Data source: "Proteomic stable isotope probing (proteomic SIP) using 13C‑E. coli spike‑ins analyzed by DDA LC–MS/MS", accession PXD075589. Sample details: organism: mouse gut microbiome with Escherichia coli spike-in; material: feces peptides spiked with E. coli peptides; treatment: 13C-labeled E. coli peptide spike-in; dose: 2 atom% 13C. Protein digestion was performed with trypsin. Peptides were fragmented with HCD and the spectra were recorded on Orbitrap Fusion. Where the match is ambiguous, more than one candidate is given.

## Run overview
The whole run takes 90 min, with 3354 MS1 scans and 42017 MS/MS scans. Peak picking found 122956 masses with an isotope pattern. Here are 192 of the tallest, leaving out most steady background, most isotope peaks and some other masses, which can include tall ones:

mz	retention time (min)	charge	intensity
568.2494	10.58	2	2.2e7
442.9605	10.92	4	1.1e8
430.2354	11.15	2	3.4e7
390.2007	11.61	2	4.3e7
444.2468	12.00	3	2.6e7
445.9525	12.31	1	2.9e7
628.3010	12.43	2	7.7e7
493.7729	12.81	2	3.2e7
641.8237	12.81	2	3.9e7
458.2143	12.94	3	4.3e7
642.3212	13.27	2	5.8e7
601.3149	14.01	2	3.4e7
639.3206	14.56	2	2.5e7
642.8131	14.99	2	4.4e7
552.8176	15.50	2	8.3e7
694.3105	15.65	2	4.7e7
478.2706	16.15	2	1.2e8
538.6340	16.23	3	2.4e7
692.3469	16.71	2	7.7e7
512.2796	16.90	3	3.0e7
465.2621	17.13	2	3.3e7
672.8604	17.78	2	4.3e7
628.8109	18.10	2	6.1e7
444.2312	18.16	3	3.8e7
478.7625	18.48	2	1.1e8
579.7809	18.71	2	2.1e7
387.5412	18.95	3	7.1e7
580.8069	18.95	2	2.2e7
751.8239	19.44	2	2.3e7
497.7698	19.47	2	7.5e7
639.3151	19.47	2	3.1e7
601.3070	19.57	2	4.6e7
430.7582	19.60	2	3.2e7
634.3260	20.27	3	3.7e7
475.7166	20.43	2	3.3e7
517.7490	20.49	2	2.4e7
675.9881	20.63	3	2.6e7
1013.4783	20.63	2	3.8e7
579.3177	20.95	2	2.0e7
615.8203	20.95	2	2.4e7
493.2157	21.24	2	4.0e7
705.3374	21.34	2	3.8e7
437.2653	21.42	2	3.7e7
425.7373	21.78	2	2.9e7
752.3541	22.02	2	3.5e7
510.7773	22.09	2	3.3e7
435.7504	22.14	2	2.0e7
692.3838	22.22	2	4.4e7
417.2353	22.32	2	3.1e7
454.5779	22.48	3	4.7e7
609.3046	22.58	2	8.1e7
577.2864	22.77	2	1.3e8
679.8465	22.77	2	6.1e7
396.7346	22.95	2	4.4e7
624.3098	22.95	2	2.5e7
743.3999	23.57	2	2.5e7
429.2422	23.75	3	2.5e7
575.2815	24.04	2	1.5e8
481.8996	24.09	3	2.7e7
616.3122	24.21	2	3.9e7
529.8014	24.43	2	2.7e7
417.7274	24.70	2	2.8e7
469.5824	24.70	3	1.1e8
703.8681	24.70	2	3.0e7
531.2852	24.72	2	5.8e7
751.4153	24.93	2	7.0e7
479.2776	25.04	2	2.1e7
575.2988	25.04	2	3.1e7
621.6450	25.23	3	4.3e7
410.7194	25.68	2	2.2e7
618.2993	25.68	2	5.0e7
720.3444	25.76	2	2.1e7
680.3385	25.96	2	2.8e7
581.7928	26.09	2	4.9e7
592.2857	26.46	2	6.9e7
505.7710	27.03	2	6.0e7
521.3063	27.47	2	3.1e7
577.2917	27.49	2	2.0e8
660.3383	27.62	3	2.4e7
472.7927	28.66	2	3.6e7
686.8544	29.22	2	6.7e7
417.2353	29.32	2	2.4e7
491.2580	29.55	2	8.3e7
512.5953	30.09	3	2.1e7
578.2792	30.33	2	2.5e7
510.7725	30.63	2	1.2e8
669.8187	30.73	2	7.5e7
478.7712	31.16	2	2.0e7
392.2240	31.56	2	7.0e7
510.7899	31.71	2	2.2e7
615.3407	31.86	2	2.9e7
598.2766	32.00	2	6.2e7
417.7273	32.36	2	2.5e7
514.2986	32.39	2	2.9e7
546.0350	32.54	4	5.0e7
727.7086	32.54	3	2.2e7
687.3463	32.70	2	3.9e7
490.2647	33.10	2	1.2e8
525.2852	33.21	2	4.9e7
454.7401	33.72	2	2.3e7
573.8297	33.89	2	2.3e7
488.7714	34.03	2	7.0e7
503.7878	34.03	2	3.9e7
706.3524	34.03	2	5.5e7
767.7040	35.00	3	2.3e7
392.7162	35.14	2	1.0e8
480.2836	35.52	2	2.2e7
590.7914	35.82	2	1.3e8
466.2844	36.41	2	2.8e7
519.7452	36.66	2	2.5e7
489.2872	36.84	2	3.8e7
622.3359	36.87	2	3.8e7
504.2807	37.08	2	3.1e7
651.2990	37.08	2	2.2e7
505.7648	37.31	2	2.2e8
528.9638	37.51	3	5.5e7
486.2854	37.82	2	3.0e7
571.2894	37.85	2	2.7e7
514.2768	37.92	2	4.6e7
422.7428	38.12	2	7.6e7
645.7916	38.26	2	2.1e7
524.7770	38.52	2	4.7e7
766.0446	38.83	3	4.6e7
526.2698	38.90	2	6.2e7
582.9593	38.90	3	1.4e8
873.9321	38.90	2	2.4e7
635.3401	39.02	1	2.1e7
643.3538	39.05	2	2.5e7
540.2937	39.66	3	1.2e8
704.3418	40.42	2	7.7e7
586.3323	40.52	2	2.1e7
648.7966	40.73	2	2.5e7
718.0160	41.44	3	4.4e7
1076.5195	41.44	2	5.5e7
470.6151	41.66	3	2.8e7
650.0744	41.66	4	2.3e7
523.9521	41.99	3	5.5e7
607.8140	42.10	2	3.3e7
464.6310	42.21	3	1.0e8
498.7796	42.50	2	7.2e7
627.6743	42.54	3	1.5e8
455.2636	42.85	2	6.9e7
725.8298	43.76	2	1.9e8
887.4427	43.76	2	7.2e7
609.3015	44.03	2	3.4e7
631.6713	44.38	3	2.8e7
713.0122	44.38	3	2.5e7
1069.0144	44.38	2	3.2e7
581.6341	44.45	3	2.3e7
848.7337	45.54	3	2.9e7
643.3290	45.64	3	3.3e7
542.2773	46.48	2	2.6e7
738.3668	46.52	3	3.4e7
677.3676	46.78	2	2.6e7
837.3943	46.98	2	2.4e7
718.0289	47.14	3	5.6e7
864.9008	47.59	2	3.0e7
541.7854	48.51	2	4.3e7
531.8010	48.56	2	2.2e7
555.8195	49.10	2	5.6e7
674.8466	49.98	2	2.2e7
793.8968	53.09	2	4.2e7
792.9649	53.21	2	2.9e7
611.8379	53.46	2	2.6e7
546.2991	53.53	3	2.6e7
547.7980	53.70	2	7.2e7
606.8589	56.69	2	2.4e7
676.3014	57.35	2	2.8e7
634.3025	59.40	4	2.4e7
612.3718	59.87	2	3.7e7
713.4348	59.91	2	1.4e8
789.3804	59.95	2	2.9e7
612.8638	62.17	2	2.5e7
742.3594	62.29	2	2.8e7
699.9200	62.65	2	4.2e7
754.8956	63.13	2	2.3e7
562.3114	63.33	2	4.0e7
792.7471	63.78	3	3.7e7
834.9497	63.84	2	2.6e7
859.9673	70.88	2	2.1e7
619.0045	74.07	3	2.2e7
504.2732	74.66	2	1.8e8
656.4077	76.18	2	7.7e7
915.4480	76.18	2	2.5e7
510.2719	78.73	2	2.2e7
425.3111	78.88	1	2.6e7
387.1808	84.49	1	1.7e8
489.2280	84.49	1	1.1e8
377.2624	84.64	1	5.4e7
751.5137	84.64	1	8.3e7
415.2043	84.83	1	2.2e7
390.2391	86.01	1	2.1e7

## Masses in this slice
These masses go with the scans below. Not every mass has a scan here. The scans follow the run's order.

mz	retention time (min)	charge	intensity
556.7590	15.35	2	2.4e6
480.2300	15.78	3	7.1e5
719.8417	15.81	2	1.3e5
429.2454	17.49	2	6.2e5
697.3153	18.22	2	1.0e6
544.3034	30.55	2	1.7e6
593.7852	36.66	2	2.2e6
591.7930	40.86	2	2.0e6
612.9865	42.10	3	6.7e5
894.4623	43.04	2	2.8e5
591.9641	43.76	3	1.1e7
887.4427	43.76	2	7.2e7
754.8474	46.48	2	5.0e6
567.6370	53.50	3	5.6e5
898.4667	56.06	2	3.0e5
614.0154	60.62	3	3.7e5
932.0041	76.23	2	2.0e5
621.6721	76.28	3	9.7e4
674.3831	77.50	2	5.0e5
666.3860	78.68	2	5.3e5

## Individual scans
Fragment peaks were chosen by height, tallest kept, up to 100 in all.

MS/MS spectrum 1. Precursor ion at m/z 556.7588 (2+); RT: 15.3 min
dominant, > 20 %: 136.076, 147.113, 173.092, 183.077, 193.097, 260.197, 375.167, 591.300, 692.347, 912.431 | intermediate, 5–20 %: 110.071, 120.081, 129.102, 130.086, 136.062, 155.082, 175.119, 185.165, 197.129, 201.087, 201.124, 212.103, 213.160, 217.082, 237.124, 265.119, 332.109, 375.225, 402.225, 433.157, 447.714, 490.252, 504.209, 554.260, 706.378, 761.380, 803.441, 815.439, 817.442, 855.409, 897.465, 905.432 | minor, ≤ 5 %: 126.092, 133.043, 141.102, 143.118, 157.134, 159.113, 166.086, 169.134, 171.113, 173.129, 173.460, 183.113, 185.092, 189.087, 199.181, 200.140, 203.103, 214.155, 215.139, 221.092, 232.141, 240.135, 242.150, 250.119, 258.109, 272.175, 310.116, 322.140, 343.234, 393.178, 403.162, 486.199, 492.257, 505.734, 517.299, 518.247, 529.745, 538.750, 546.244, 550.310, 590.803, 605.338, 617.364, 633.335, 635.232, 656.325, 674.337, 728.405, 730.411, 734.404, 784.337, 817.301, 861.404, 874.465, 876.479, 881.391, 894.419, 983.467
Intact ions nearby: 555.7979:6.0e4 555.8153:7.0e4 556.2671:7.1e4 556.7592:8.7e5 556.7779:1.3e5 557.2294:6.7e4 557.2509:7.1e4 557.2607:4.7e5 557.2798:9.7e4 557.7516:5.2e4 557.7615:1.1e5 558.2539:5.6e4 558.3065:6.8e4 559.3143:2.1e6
Leading candidate: EAGYTTDDIK
Conf.: very strong, 99%
What each peak is:
| m/z | ion |
|---|---|
| 136.076 | Y immonium |
| 692.347 | y6 |
| 591.300 | y5 |
| 912.431 | y8 |
| 260.197 | y2 |
| 173.092 | a2 |
| 193.097 | int GY-28 |
| 183.077 | b2-18 |
| 147.113 | y1 |
| 129.102 | y1-18 |
| 433.157 | int TTDD |
| 490.252 | y4 |
| 130.086 | y1-17 |
| 201.087 | b2 |
| 855.409 | y7 |
| 504.209 | b5-18 |
| 375.225 | y3 |
| 237.124 | int YT-28 |
| 332.109 | int TDD |
| 447.714 | y8-18(2+) |
| 217.082 | int TD |
| 265.119 | int YT |
| 189.087 | int TD-28 |
| 258.109 | b3 |
| 393.178 | int AGYT |
| 983.467 | y9 |
| 203.103 | int TT |
| 674.337 | y6-18 |
| 185.092 | int TT-18 |
| 403.162 | b4-18 |
| 221.092 | int GY |
| 322.140 | int GYT |
| 894.419 | y8-18 |

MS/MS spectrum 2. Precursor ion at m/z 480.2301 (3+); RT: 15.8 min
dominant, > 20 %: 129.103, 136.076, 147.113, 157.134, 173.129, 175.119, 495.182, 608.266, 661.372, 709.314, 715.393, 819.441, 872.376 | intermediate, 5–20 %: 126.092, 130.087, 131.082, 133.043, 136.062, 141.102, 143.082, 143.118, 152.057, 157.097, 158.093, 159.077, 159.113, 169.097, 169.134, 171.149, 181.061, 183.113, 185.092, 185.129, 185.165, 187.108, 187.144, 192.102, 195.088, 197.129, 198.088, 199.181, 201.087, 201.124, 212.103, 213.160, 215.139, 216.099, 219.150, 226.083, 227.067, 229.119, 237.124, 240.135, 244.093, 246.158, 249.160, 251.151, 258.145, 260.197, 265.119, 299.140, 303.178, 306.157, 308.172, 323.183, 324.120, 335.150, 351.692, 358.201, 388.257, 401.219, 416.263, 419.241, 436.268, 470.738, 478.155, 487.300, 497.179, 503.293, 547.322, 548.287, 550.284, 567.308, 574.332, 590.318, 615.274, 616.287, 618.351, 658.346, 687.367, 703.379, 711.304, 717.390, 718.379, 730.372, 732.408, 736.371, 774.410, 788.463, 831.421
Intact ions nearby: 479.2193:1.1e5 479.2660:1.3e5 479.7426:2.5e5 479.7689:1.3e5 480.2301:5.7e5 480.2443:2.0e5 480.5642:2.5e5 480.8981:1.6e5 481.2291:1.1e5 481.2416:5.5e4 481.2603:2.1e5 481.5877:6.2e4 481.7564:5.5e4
Leading candidate: KGHLMYTLC[+57.0215]C[+57.0215]R
Conf.: very strong, 99%
What each peak is:
| m/z | ion |
|---|---|
| 136.076 | Y immonium |
| 495.182 | y3 |
| 608.266 | y4 |
| 709.314 | y5 |
| 175.119 | y1 |
| 872.376 | y6 |
| 436.268 | b4 |
| 567.308 | b5 |
| 335.150 | y2 |
| 323.183 | b3 |
| 169.097 | b2-17 |
| 831.421 | b7 |
| 419.241 | b4-17 |
| 133.043 | C(cam) immonium |
| 550.284 | b5-17 |
| 308.172 | int GHL |
| 730.372 | b6 |
| 158.093 | y1-17 |
| 478.155 | y3-17 |
| 306.157 | b3-17 |

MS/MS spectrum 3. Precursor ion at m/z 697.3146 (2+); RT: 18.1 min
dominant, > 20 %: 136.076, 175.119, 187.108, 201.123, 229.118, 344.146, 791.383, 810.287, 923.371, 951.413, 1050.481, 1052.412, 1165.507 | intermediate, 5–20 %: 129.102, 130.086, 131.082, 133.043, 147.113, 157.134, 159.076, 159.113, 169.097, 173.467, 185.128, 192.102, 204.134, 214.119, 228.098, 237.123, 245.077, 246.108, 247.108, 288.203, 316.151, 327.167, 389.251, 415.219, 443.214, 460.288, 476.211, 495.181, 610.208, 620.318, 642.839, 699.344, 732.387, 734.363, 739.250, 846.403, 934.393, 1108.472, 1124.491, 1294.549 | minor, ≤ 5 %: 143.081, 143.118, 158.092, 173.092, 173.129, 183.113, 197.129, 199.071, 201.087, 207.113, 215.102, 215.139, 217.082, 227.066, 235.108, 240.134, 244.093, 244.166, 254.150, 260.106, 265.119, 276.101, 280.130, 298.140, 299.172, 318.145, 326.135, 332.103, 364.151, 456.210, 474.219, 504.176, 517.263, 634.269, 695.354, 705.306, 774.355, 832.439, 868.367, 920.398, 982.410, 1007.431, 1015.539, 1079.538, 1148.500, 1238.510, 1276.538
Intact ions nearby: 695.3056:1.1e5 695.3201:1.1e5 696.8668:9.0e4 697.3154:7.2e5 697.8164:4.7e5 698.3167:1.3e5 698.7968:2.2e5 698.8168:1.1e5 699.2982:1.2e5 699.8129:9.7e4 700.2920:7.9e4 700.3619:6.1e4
Leading candidate: VEDVC[+57.0215]GNC[+57.0215]ATLR
Conf.: very strong, 99%
What each peak is:
| m/z | ion |
|---|---|
| 951.413 | y8 |
| 344.146 | b3 |
| 791.383 | y7 |
| 1165.507 | y10 |
| 201.123 | a2 |
| 229.118 | b2 |
| 187.108 | int DV-28 |
| 1050.481 | y9 |
| 175.119 | y1 |
| 415.219 | a4 |
| 734.363 | y6 |
| 245.077 | int ED |
| 620.318 | y5 |
| 476.211 | y8(2+) |
| 389.251 | y3 |
| 133.043 | C(cam) immonium |
| 288.203 | y2 |
| 1294.549 | y11 |
| 460.288 | y4 |
| 316.151 | a3 |
| 934.393 | y8-17 |
| 443.214 | b4 |
| 260.106 | int VC[+57.0215] |
| 227.066 | int ED-18 |
| 504.176 | int EDVC[+57.0215] |
| 326.135 | b3-18 |
| 215.139 | int TL |
| 215.102 | int DV |
| 217.082 | int ED-28 |
| 173.092 | int AT |
| 332.103 | int C[+57.0215]GN |
| 158.092 | y1-17 |
| 1276.538 | y11-18 |
| 197.129 | int TL-18 |
| 774.355 | y7-17 |

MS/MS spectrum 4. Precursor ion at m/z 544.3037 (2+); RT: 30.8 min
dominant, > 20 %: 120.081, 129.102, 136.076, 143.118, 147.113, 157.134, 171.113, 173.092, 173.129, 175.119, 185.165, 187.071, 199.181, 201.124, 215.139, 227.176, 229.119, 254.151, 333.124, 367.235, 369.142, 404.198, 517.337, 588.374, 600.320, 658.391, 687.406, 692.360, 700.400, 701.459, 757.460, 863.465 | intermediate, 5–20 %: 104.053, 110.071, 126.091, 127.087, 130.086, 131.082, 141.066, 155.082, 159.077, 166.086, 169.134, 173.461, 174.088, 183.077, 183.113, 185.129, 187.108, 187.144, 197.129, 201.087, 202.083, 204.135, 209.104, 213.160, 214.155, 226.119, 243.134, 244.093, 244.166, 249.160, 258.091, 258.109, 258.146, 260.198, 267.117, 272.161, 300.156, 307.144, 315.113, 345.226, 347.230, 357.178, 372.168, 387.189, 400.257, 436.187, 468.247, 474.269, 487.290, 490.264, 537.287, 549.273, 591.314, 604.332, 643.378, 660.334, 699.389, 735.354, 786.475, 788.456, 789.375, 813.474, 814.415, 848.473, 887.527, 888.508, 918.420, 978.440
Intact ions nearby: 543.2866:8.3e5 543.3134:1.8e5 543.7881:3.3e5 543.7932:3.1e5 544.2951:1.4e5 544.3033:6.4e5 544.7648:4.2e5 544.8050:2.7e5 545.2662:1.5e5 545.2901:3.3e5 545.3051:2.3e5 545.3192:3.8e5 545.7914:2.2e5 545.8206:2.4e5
Leading candidate: EAGEIAGLTVK
Conf.: strong, 90%
What each peak is:
| m/z | ion |
|---|---|
| 588.374 | y6 |
| 129.102 | y1-18 |
| 147.113 | y1 |
| 701.459 | y7 |
| 517.337 | y5 |
| 173.092 | a2 |
| 369.142 | b4-18 |
| 887.527 | y9 |
| 183.077 | b2-18 |
| 130.086 | y1-17 |
| 813.474 | y8-17 |
| 347.230 | y3 |
| 201.087 | b2 |
| 258.109 | b3 |

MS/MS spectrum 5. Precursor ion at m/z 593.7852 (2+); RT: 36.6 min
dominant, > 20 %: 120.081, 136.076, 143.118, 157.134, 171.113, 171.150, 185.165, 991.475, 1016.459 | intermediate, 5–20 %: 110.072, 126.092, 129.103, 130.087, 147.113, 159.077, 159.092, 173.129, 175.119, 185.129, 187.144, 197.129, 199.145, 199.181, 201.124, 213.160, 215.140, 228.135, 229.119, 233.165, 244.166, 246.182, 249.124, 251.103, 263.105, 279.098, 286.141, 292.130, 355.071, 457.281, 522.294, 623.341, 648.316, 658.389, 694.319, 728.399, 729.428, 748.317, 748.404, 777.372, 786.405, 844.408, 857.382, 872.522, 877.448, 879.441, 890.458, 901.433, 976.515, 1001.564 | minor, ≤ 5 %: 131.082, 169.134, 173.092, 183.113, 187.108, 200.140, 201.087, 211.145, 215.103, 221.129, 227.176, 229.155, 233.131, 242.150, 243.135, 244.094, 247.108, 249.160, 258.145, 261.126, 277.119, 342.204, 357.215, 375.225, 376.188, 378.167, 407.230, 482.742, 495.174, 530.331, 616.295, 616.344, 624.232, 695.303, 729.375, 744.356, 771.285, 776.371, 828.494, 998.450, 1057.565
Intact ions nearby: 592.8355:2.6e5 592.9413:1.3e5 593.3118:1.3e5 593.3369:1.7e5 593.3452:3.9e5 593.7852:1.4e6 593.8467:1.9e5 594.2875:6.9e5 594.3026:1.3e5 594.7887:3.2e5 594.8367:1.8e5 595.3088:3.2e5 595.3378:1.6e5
Leading candidate: AVDDYTFEVK
Conf.: very strong, 99%
What each peak is:
| m/z | ion |
|---|---|
| 143.118 | a2 |
| 1016.459 | y8 |
| 136.076 | Y immonium |
| 120.081 | F immonium |
| 171.113 | b2 |
| 147.113 | y1 |
| 129.103 | y1-18 |
| 901.433 | y7 |
| 201.124 | int EV-28 |
| 786.405 | y6 |
| 246.182 | y2 |
| 623.341 | y5 |
| 229.119 | int EV |
| 130.087 | y1-17 |
| 522.294 | y4 |
| 286.141 | b3 |
| 279.098 | int DY |
| 249.124 | int TF |
| 251.103 | int DY-28 |
| 998.450 | y8-18 |
| 229.155 | y2-17 |
| 375.225 | y3 |
| 378.167 | int TFE |
| 357.215 | y3-18 |
| 495.174 | int DDYT |
| 215.103 | int VD |
| 187.108 | int VD-28 |
| 277.119 | int FE |
| 221.129 | int TF-28 |
| 376.188 | int FEV |
| 258.145 | a3 |

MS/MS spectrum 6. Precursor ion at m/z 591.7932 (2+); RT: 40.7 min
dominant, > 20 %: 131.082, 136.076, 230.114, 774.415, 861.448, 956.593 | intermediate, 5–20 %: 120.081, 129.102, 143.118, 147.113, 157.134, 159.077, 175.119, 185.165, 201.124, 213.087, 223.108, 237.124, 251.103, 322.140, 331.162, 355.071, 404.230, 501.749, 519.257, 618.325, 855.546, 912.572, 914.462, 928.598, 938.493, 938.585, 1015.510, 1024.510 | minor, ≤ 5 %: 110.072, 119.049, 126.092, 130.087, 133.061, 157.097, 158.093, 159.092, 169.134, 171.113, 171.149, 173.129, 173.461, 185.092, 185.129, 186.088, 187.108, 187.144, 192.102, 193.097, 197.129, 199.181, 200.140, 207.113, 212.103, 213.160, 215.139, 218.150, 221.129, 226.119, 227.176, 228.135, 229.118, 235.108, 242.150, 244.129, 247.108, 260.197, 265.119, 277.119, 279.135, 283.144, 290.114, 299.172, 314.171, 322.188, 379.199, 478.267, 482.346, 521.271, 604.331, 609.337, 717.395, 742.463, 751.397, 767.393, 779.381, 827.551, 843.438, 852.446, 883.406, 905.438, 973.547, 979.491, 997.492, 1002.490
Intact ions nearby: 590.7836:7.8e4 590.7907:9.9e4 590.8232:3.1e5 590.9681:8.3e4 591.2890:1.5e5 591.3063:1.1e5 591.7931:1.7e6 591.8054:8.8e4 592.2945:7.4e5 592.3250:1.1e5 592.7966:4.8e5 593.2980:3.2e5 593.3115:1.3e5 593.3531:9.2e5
Leading candidate: SAYSGVVDWAK
Conf.: very strong, 99%
What each peak is:
| m/z | ion |
|---|---|
| 136.076 | Y immonium |
| 861.448 | y8 |
| 774.415 | y7 |
| 131.082 | a2 |
| 1024.510 | y9 |
| 618.325 | y5 |
| 159.077 | b2 |
| 129.102 | y1-18 |
| 404.230 | y3 |
| 147.113 | y1 |
| 519.257 | y4 |
| 322.140 | b3 |
| 201.124 | y2-17 |
| 717.395 | y6 |
| 218.150 | y2 |
| 130.087 | y1-17 |
| 159.092 | W immonium |
| 226.119 | int SGV-18 |
| 200.140 | y2-18 |
| 379.199 | y7-17(2+) |
| 314.171 | int VVD |
| 843.438 | y8-18 |
| 244.129 | int SGV |

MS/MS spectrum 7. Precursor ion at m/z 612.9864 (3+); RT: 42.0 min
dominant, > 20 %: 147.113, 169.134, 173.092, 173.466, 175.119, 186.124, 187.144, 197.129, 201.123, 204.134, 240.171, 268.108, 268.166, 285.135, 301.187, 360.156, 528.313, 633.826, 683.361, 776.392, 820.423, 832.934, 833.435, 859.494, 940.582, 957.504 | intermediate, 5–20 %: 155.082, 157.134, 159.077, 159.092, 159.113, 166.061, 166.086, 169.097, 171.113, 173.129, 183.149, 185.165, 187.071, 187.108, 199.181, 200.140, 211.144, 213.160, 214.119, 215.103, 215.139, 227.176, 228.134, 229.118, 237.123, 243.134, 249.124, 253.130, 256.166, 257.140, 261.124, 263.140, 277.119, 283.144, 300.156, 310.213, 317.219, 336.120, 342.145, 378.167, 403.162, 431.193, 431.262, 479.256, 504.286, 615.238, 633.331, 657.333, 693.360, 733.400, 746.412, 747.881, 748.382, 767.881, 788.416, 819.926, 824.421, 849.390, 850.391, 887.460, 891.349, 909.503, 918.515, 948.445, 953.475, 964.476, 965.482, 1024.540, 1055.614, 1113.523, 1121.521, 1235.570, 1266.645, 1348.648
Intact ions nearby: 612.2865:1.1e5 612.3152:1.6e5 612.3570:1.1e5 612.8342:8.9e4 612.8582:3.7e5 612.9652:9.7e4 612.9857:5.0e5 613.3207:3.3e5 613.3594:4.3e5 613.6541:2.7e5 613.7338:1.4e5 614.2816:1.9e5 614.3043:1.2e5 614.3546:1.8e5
Leading candidate: ATIGEVGNADHELVNIGK
Conf.: very strong, 99%
What each peak is:
| m/z | ion |
|---|---|
| 776.392 | y15(2+) |
| 173.092 | b2 |
| 204.134 | y2 |
| 633.826 | y12(2+) |
| 147.113 | y1 |
| 833.435 | y16(2+) M+1 |
| 683.361 | y13(2+) |
| 832.934 | y16(2+) |
| 186.124 | y2-18 |
| 268.166 | b3-18 |
| 187.108 | y2-17 |
| 159.113 | y3(2+) |
| 431.262 | y4 |
| 767.881 | y15-17(2+) |
| 317.219 | y3 |
| 300.156 | int IGE |
| 824.421 | y16-17(2+) |
| 1266.645 | y12 |
| 748.382 | y14(2+) M+1 |
| 155.082 | b2-18 |
| 747.881 | y14(2+) |
| 1024.540 | y9 |

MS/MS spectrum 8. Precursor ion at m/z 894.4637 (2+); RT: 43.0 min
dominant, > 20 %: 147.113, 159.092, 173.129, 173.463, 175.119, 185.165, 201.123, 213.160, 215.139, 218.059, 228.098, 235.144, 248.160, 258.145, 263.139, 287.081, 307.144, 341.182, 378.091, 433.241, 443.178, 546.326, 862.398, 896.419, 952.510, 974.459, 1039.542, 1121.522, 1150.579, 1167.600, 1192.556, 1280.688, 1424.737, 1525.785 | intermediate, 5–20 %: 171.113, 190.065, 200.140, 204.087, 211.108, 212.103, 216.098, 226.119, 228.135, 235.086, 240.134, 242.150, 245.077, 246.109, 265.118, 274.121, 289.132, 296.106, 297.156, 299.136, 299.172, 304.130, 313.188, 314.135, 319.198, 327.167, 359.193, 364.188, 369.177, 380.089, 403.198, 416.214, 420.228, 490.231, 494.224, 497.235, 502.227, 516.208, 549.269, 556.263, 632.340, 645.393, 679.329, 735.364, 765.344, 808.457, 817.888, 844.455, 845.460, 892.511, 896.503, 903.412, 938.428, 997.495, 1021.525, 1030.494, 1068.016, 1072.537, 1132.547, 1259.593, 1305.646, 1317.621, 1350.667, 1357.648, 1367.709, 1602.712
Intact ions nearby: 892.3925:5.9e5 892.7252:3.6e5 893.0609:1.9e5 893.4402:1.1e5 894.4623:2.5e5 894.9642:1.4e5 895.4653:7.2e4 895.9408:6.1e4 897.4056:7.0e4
Leading candidate: VYTGSLQSGSYVLNATK
Conf.: very strong, 99%
What each peak is:
| m/z | ion |
|---|---|
| 1039.542 | y10 |
| 235.144 | a2 |
| 263.139 | b2 |
| 952.510 | y9 |
| 1167.600 | y11 |
| 1150.579 | y11-17 |
| 546.326 | y5 |
| 147.113 | y1 |
| 433.241 | y4 |
| 1525.785 | y15 |
| 1424.737 | y14 |
| 1280.688 | y12 |
| 258.145 | int GSL |
| 248.160 | y2 |
| 228.098 | int TGS-18 |
| 246.109 | int TGS |
| 490.231 | b5-18 |
| 240.134 | int GSL-18 |
| 645.393 | y6 |
| 416.214 | y4-17 |
| 1367.709 | y13 |
| 1021.525 | y10-18 |
| 403.198 | b4-18 |
| 319.198 | y3 |
| 808.457 | y7 |
| 364.188 | b3 |
| 359.193 | int TGSL |
| 299.172 | int LNA |

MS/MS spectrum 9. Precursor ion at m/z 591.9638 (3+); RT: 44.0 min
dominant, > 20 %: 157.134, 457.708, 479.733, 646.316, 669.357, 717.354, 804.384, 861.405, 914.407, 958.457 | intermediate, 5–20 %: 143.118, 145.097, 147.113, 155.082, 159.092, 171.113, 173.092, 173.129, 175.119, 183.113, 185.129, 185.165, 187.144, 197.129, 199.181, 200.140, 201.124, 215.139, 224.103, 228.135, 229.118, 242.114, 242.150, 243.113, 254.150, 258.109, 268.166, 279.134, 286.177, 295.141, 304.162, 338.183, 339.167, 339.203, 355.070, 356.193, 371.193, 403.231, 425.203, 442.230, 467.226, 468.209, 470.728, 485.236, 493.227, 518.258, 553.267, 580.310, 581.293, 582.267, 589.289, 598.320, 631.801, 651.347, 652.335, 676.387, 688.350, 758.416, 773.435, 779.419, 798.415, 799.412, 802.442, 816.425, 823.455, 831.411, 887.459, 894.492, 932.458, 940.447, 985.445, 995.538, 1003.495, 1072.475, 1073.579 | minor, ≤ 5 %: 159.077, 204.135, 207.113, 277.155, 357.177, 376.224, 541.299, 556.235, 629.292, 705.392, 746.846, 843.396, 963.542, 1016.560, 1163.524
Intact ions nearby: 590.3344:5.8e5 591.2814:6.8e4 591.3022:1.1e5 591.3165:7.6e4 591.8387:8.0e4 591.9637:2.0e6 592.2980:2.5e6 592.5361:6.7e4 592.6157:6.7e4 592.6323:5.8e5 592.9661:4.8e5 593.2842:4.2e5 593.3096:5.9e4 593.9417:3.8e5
Leading candidate: QVQELAFPGSAQDVER
Conf.: very strong, 99%
What each peak is:
| m/z | ion |
|---|---|
| 479.733 | y9(2+) |
| 958.457 | y9 |
| 861.405 | y8 |
| 669.357 | b6 |
| 804.384 | y7 |
| 646.316 | y5 |
| 157.134 | int LA-28 |
| 717.354 | y6 |
| 175.119 | y1 |
| 518.258 | y4 |
| 470.728 | y9-18(2+) |
| 201.124 | int VE-28 |
| 403.231 | y3 |
| 651.347 | b6-18 |
| 816.425 | b7 |
| 185.129 | int LA |
| 155.082 | int PG |
| 468.209 | b4-17 |
| 598.320 | b5 |
| 940.447 | y9-18 |
| 553.267 | y10(2+) |
| 485.236 | b4 |
| 258.109 | int QE |
| 652.335 | b6-17 |
| 228.135 | b2 |
| 339.167 | b3-17 |
| 242.114 | int PGS |
| 371.193 | int QEL |
| 200.140 | a2 |
| 224.103 | int PGS-18 |
| 442.230 | int QELA |
| 798.415 | b7-18 |
| 467.226 | b4-18 |
| 580.310 | b5-18 |
| 304.162 | y2 |
| 338.183 | b3-18 |
| 581.293 | b5-17 |
| 229.118 | int VE |
| 356.193 | b3 |
| 357.177 | int VQE |
| 159.077 | int SA |
| 556.235 | int PGSAQD |
| 843.396 | y8-18 |
| 629.292 | y5-17 |

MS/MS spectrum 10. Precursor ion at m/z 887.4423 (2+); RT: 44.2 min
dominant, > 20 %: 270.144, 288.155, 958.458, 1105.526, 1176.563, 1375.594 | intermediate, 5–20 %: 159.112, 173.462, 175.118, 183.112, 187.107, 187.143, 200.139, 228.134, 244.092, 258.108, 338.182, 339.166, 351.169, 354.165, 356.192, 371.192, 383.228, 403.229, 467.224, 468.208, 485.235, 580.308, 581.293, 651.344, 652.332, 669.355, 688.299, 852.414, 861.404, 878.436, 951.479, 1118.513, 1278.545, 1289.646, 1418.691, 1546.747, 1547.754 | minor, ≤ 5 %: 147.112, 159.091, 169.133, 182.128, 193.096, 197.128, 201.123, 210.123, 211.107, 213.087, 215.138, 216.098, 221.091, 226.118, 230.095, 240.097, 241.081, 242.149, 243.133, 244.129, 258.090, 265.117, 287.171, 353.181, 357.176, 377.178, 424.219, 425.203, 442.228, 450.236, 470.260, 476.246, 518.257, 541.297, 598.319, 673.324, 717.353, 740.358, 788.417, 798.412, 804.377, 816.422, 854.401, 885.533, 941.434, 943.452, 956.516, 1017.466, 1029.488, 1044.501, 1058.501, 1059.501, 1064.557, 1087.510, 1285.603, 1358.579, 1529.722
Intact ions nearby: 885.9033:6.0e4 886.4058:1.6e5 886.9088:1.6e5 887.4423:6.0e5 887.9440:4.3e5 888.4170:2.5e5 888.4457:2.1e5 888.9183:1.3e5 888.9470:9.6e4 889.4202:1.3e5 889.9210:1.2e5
The same neutral mass as scan 9, at another charge and at about the same time. The peaks in common include scan 9's b7, y1, y3, y4, y6, y7, y8 and y9.
Leading candidate: QVQELAFPGSAQDVER
Conf.: very strong, 99%
What each peak is:
| m/z | ion |
|---|---|
| 958.458 | y9 |
| 1105.526 | y10 |
| 1176.563 | y11 |
| 468.208 | b4-17 |
| 339.166 | b3-17 |
| 258.108 | int QE |
| 175.118 | y1 |
| 1289.646 | y12 |
| 200.139 | a2 |
| 1418.691 | y13 |
| 581.293 | b5-17 |
| 403.229 | y3 |
| 228.134 | b2 |
| 371.192 | int QEL |
| 878.436 | p-18(2+) |
| 467.224 | b4-18 |
| 356.192 | b3 |
| 861.404 | y8 |
| 338.182 | b3-18 |
| 485.235 | b4 |
| 1547.754 | y14 M+1 |
| 669.355 | b6 |
| 244.092 | int QD |
| 652.332 | b6-17 |
| 1546.747 | y14 |
| 651.344 | b6-18 |
| 580.308 | b5-18 |
| 598.319 | b5 |
| 804.377 | y7 |
| 442.228 | int QELA |
| 210.123 | b2-18 |
| 215.138 | int EL-28 |
| 357.176 | int VQE |
| 1087.510 | y10-18 |
| 243.133 | int EL |
| 798.412 | b7-18 |
| 717.353 | y6 |
| 1529.722 | y14-17 |
| 211.107 | b2-17 |
| 216.098 | int GSA |
| 941.434 | y9-17 |
| 353.181 | int QEL-18 |
| 240.097 | int QE-18 |
| 816.422 | b7 |
| 518.257 | y4 |
| 470.260 | int VQEL |
Apparently also in the isolation window: SVTLPC[+57.0215]TYNTYVSDR, charge 2, m/z 888.42; its peaks: b2 187.107, b3 288.155, y3 377.178, y4 476.246, y6 740.358, y7 854.401, y8 1017.466, y9 1118.513, y10 1278.545, y11 1375.594

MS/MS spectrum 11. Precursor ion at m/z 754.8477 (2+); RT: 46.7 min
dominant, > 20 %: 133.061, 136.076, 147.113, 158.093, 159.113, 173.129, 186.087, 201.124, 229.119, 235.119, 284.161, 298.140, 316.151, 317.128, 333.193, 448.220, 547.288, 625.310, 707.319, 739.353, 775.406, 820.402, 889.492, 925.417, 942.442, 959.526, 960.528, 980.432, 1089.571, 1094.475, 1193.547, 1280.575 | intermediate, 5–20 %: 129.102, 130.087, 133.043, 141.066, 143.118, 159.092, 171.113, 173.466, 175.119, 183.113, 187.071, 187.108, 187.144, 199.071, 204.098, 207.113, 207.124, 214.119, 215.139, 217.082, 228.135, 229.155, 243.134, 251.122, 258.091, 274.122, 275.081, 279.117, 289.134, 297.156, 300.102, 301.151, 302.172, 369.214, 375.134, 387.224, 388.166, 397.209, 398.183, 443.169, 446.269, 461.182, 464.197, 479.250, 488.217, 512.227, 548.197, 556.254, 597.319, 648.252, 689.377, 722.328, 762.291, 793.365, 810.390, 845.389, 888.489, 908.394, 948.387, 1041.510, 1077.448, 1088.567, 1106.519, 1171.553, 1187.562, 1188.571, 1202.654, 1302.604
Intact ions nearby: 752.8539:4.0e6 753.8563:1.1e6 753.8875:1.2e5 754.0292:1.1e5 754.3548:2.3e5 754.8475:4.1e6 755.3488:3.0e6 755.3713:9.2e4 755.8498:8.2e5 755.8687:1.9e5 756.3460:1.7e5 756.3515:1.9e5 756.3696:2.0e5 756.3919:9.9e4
Leading candidate: VESVNC[+57.0215]IC[+57.0215]VDWK
Conf.: very strong, 99%
What each peak is:
| m/z | ion |
|---|---|
| 201.124 | a2 |
| 229.119 | b2 |
| 1094.475 | y8 |
| 333.193 | y2 |
| 298.140 | b3-18 |
| 707.319 | y5 |
| 1280.575 | y10 |
| 316.151 | b3 |
| 820.402 | y6 |
| 448.220 | y3 |
| 980.432 | y7 |
| 159.113 | int SV-28 |
| 1193.547 | y9 |
| 147.113 | y1 |
| 547.288 | y4 |
| 275.081 | int NC[+57.0215] |
| 388.166 | int NC[+57.0215]I |
| 397.209 | b4-18 |
| 375.134 | int C[+57.0215]VD |
| 187.108 | int SV |
| 129.102 | y1-18 |
| 130.087 | y1-17 |
| 1077.448 | y8-17 |
| 274.122 | int C[+57.0215]I |
| 159.092 | W immonium |
| 301.151 | int SVN |
| 199.071 | int ES-18 |
| 488.217 | int IC[+57.0215]VD |
| 548.197 | int NC[+57.0215]IC[+57.0215] |
| 461.182 | int SVNC[+57.0215] |
| 214.119 | int VN |
| 217.082 | int ES |
| 133.043 | C(cam) immonium |

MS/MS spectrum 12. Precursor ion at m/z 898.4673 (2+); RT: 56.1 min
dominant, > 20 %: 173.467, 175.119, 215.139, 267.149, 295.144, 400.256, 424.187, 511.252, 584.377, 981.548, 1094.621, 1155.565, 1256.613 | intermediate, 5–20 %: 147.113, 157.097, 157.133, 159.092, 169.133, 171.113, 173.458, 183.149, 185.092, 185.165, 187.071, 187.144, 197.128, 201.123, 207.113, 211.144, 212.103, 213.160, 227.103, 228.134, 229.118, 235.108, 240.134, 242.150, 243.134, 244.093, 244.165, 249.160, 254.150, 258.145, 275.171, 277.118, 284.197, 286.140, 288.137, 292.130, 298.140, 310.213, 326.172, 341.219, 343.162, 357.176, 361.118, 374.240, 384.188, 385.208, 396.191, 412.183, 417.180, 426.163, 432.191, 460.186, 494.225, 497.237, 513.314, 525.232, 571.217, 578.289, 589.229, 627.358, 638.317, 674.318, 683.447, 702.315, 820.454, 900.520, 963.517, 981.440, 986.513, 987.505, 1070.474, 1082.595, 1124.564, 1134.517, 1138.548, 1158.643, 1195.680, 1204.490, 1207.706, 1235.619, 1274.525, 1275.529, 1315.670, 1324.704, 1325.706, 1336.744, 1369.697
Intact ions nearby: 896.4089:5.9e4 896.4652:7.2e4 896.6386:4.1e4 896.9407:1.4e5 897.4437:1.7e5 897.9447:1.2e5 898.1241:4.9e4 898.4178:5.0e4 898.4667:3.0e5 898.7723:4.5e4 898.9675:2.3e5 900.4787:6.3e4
Leading candidate: GDMGVEIPAQN[+0.9840]VPIVQK
Conf.: moderate, 65%
Other contenders: GDMGVEIPAQ[+0.9840]NVPIVQK, very weak, 30%
What each peak is for the first candidate:
| m/z | ion |
|---|---|
| 1094.621 | y10 |
| 584.377 | y5 |
| 511.252 | int PAQN[+0.9840]V |
| 589.229 | b6 |
| 460.186 | b5 |
| 1207.706 | y11 |
| 147.113 | y1 |
| 258.145 | y2-17 |
| 286.140 | int GVE |
| 702.315 | b7 |
| 412.183 | int PAQN[+0.9840] |
| 361.118 | b4 |
| 1336.744 | y12 |
| 288.137 | int MGV |
| 341.219 | int IVQ |
| 374.240 | y3 |
| 275.171 | y2 |
| 417.180 | int MGVE |
| 432.191 | a5 |
| 310.213 | int VPI |
| 343.162 | int QN[+0.9840]V |
| 571.217 | b6-18 |
| 683.447 | y6 |
| 981.440 | b10-17 |
| 674.318 | a7 |

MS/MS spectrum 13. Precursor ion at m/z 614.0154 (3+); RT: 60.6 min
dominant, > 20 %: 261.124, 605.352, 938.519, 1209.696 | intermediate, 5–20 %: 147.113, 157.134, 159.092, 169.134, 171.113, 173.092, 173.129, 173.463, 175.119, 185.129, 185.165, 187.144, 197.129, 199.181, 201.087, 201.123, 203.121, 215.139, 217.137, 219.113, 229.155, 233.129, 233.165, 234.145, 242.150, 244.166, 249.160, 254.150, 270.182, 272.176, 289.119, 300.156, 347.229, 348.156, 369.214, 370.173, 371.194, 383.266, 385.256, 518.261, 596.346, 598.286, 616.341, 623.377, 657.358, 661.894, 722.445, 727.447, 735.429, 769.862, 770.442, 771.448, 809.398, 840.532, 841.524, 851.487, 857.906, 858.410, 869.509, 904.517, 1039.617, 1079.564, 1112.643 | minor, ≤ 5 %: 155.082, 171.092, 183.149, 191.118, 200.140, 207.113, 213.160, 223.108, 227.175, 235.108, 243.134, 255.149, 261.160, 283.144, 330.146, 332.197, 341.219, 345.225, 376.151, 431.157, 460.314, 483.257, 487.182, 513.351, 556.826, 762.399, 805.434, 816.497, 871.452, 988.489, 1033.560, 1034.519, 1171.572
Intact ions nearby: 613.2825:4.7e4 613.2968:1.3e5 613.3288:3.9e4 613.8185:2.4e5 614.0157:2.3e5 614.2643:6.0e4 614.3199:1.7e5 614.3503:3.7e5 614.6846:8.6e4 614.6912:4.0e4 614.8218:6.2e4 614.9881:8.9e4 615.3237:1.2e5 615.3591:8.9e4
Leading candidate: GIEAFLPGSQIDVKPIR
Conf.: very strong, 99%
What each peak is:
| m/z | ion |
|---|---|
| 605.352 | y11(2+) |
| 1209.696 | y11 |
| 661.894 | y12(2+) |
| 171.113 | b2 |
| 175.119 | y1 |
| 385.256 | y3 |
| 300.156 | b3 |
| 727.447 | y6 |
| 348.156 | int EAF |
| 840.532 | y7 |
| 371.194 | b4 |
| 518.261 | b5 |
| 598.286 | int PGSQID |
| 735.429 | y13(2+) |
| 370.173 | int PGSQ |
| 1112.643 | y10 |
| 596.346 | y11-18(2+) |
| 556.826 | y10(2+) |
| 513.351 | y4 |
| 483.257 | int PGSQI |
| 330.146 | int EAF-18 |
| 332.197 | int AFL |

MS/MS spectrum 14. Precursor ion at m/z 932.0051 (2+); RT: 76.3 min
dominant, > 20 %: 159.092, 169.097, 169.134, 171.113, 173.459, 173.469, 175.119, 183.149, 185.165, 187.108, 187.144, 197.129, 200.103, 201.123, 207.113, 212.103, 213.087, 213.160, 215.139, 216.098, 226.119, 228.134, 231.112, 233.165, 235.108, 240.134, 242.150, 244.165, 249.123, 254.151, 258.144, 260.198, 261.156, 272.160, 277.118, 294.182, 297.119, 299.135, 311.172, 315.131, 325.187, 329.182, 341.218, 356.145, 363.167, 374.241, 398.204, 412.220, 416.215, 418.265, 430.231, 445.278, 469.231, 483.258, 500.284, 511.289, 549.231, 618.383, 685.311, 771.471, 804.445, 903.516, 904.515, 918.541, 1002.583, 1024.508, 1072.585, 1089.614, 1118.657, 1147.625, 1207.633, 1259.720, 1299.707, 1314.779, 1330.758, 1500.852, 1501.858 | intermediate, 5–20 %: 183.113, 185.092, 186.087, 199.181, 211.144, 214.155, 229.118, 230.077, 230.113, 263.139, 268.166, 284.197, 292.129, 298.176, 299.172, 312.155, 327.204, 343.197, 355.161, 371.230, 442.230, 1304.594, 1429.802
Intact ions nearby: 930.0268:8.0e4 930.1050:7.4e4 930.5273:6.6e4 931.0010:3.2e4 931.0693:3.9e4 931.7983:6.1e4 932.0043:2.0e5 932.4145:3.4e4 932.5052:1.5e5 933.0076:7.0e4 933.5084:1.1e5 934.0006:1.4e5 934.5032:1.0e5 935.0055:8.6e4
Leading candidate: AYQADPVSIFGGIVALNK
Conf.: very strong, 99%
What each peak is:
| m/z | ion |
|---|---|
| 1314.779 | y13 |
| 363.167 | b3 |
| 207.113 | a2 |
| 235.108 | b2 |
| 445.278 | y4 |
| 918.541 | y9 |
| 1118.657 | y11 |
| 771.471 | y8 |
| 1501.858 | y15 M+1 |
| 1500.852 | y15 |
| 549.231 | b5 |
| 374.241 | y3 |
| 261.156 | y2 |
| 1429.802 | y14 |

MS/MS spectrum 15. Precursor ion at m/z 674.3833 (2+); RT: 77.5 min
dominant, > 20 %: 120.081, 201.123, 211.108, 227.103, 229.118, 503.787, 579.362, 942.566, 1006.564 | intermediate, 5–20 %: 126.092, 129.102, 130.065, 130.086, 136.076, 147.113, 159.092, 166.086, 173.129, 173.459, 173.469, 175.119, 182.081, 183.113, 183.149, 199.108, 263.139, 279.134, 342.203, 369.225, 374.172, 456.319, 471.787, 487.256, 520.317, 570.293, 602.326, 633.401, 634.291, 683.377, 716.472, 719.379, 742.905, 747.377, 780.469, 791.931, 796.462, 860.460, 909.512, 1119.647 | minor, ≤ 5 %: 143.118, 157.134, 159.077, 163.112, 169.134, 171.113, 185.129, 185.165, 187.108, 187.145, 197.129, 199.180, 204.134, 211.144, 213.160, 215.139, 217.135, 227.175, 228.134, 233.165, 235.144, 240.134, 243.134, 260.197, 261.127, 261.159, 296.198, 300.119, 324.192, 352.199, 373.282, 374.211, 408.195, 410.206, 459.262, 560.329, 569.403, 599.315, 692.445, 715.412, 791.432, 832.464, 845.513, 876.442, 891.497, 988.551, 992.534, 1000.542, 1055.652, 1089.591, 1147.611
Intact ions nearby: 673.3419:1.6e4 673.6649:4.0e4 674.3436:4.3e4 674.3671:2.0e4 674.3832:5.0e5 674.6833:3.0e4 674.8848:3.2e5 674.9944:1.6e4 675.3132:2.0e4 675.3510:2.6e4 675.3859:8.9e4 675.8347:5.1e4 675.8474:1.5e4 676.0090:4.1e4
Leading candidate: EVIPEFLM[+15.9949]LLK
Conf.: very strong, 99%
What each peak is:
| m/z | ion |
|---|---|
| 201.123 | a2 |
| 229.118 | b2 |
| 1006.564 | y8 |
| 942.566 | y8-64 |
| 503.787 | y8(2+) |
| 120.081 | F immonium |
| 211.108 | b2-18 |
| 227.103 | int PE |
| 199.108 | int PE-28 |
| 780.469 | y6 |
| 747.377 | int PEFLM[+15.9949]L |
| 909.512 | y7 |
| 147.113 | y1 |
| 471.787 | y8-64(2+) |
| 374.172 | int PEF |
| 129.102 | y1-18 |
| 716.472 | y6-64 |
| 634.291 | int PEFLM[+15.9949] |
| 520.317 | y4 |
| 183.149 | int IP-28 |
| 487.256 | int IPEF |
| 342.203 | b3 |
| 1119.647 | y9 |
| 130.086 | y1-17 |
| 633.401 | y5 |
| 456.319 | y4-64 |
| 845.513 | y7-64 |
| 1055.652 | y9-64 |
| 233.165 | int FL-28 |
| 260.197 | y2 |
| 373.282 | y3 |
| 891.497 | y7-18 |
| 211.144 | int IP |
| 185.165 | int VI-28 |
| 261.159 | int FL |
| 324.192 | b3-18 |
| 569.403 | y5-64 |
| 261.127 | int LM[+15.9949] |
| 988.551 | y8-18 |
| 374.211 | int LM[+15.9949]L |
| 408.195 | int FLM[+15.9949] |
| 560.329 | y9(2+) |
| 213.160 | int VI |
| 199.180 | int LL-28 |
| 227.175 | int LL |

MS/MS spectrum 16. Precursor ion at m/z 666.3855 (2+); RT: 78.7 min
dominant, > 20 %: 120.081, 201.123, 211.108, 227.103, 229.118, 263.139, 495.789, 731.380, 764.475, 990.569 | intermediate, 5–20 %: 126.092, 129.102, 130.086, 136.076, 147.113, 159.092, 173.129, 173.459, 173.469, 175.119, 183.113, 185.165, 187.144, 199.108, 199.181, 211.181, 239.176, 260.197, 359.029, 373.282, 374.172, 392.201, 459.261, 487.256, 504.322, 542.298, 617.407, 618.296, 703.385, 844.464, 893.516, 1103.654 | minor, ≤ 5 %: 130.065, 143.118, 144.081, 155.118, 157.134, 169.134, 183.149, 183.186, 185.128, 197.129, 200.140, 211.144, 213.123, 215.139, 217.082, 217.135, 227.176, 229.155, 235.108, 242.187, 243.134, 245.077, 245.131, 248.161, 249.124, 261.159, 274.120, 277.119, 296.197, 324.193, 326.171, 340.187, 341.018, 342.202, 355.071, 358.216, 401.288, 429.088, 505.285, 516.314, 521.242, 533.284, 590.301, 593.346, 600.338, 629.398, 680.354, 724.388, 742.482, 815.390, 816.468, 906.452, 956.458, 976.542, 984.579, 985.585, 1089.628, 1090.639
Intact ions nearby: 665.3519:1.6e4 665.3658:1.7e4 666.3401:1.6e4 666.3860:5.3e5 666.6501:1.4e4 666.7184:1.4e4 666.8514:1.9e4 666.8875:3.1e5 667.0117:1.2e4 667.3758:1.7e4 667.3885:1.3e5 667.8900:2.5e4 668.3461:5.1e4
Against scan 15, the neutral mass is about 16.00 Da lighter. Recurring here: that scan's b2, b3, y1, y2 and y3. Moved by the same mass: scan 15's y4 to 504.322, y5 to 617.407, y6 to 764.475, y7 to 893.516, y8 to 990.569.
Leading candidate: EVIPEFLMLLK
Conf.: very strong, 99%
What each peak is:
| m/z | ion |
|---|---|
| 201.123 | a2 |
| 990.569 | y8 |
| 229.118 | b2 |
| 495.789 | y8(2+) |
| 211.108 | b2-18 |
| 120.081 | F immonium |
| 731.380 | int PEFLML |
| 227.103 | int PE |
| 764.475 | y6 |
| 618.296 | int PEFLM |
| 374.172 | int PEF |
| 487.256 | int IPEF |
| 147.113 | y1 |
| 893.516 | y7 |
| 199.108 | int PE-28 |
| 260.197 | y2 |
| 129.102 | y1-18 |
| 504.322 | y4 |
| 130.086 | y1-17 |
| 373.282 | y3 |
| 617.407 | y5 |
| 1103.654 | y9 |
| 199.181 | int LL-28 |
| 392.201 | int FLM |
| 342.202 | b3 |
| 183.149 | int IP-28 |
| 358.216 | int LML |
| 505.285 | int FLML |
| 261.159 | int FL |
| 593.346 | y10-17(2+) |
| 211.144 | int IP |
| 245.131 | int LM |
| 277.119 | int EF |
| 217.135 | int LM-28 |
| 249.124 | int EF-28 |
| 521.242 | int EFLM |
| 227.176 | int LL |
| 242.187 | y2-18 |
| 324.193 | b3-18 |
| 340.187 | int IPE |

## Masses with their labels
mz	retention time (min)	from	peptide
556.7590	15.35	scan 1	EAGYTTDDIK
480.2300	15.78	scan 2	KGHLMYTLC[+57.0215]C[+57.0215]R
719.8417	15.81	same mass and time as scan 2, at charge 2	KGHLMYTLC[+57.0215]C[+57.0215]R
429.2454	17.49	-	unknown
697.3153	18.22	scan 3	VEDVC[+57.0215]GNC[+57.0215]ATLR
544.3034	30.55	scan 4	EAGEIAGLTVK
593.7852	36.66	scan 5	AVDDYTFEVK
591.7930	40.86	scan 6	SAYSGVVDWAK
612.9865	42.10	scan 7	ATIGEVGNADHELVNIGK
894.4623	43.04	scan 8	VYTGSLQSGSYVLNATK
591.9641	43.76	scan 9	QVQELAFPGSAQDVER
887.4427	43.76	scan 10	QVQELAFPGSAQDVER
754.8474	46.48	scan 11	VESVNC[+57.0215]IC[+57.0215]VDWK
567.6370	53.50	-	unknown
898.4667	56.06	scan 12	GDMGVEIPAQN[+0.9840]VPIVQK (site uncertain)
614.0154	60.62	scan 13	GIEAFLPGSQIDVKPIR
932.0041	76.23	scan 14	AYQADPVSIFGGIVALNK
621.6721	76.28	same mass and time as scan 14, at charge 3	AYQADPVSIFGGIVALNK
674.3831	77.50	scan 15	EVIPEFLM[+15.9949]LLK
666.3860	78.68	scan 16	EVIPEFLMLLK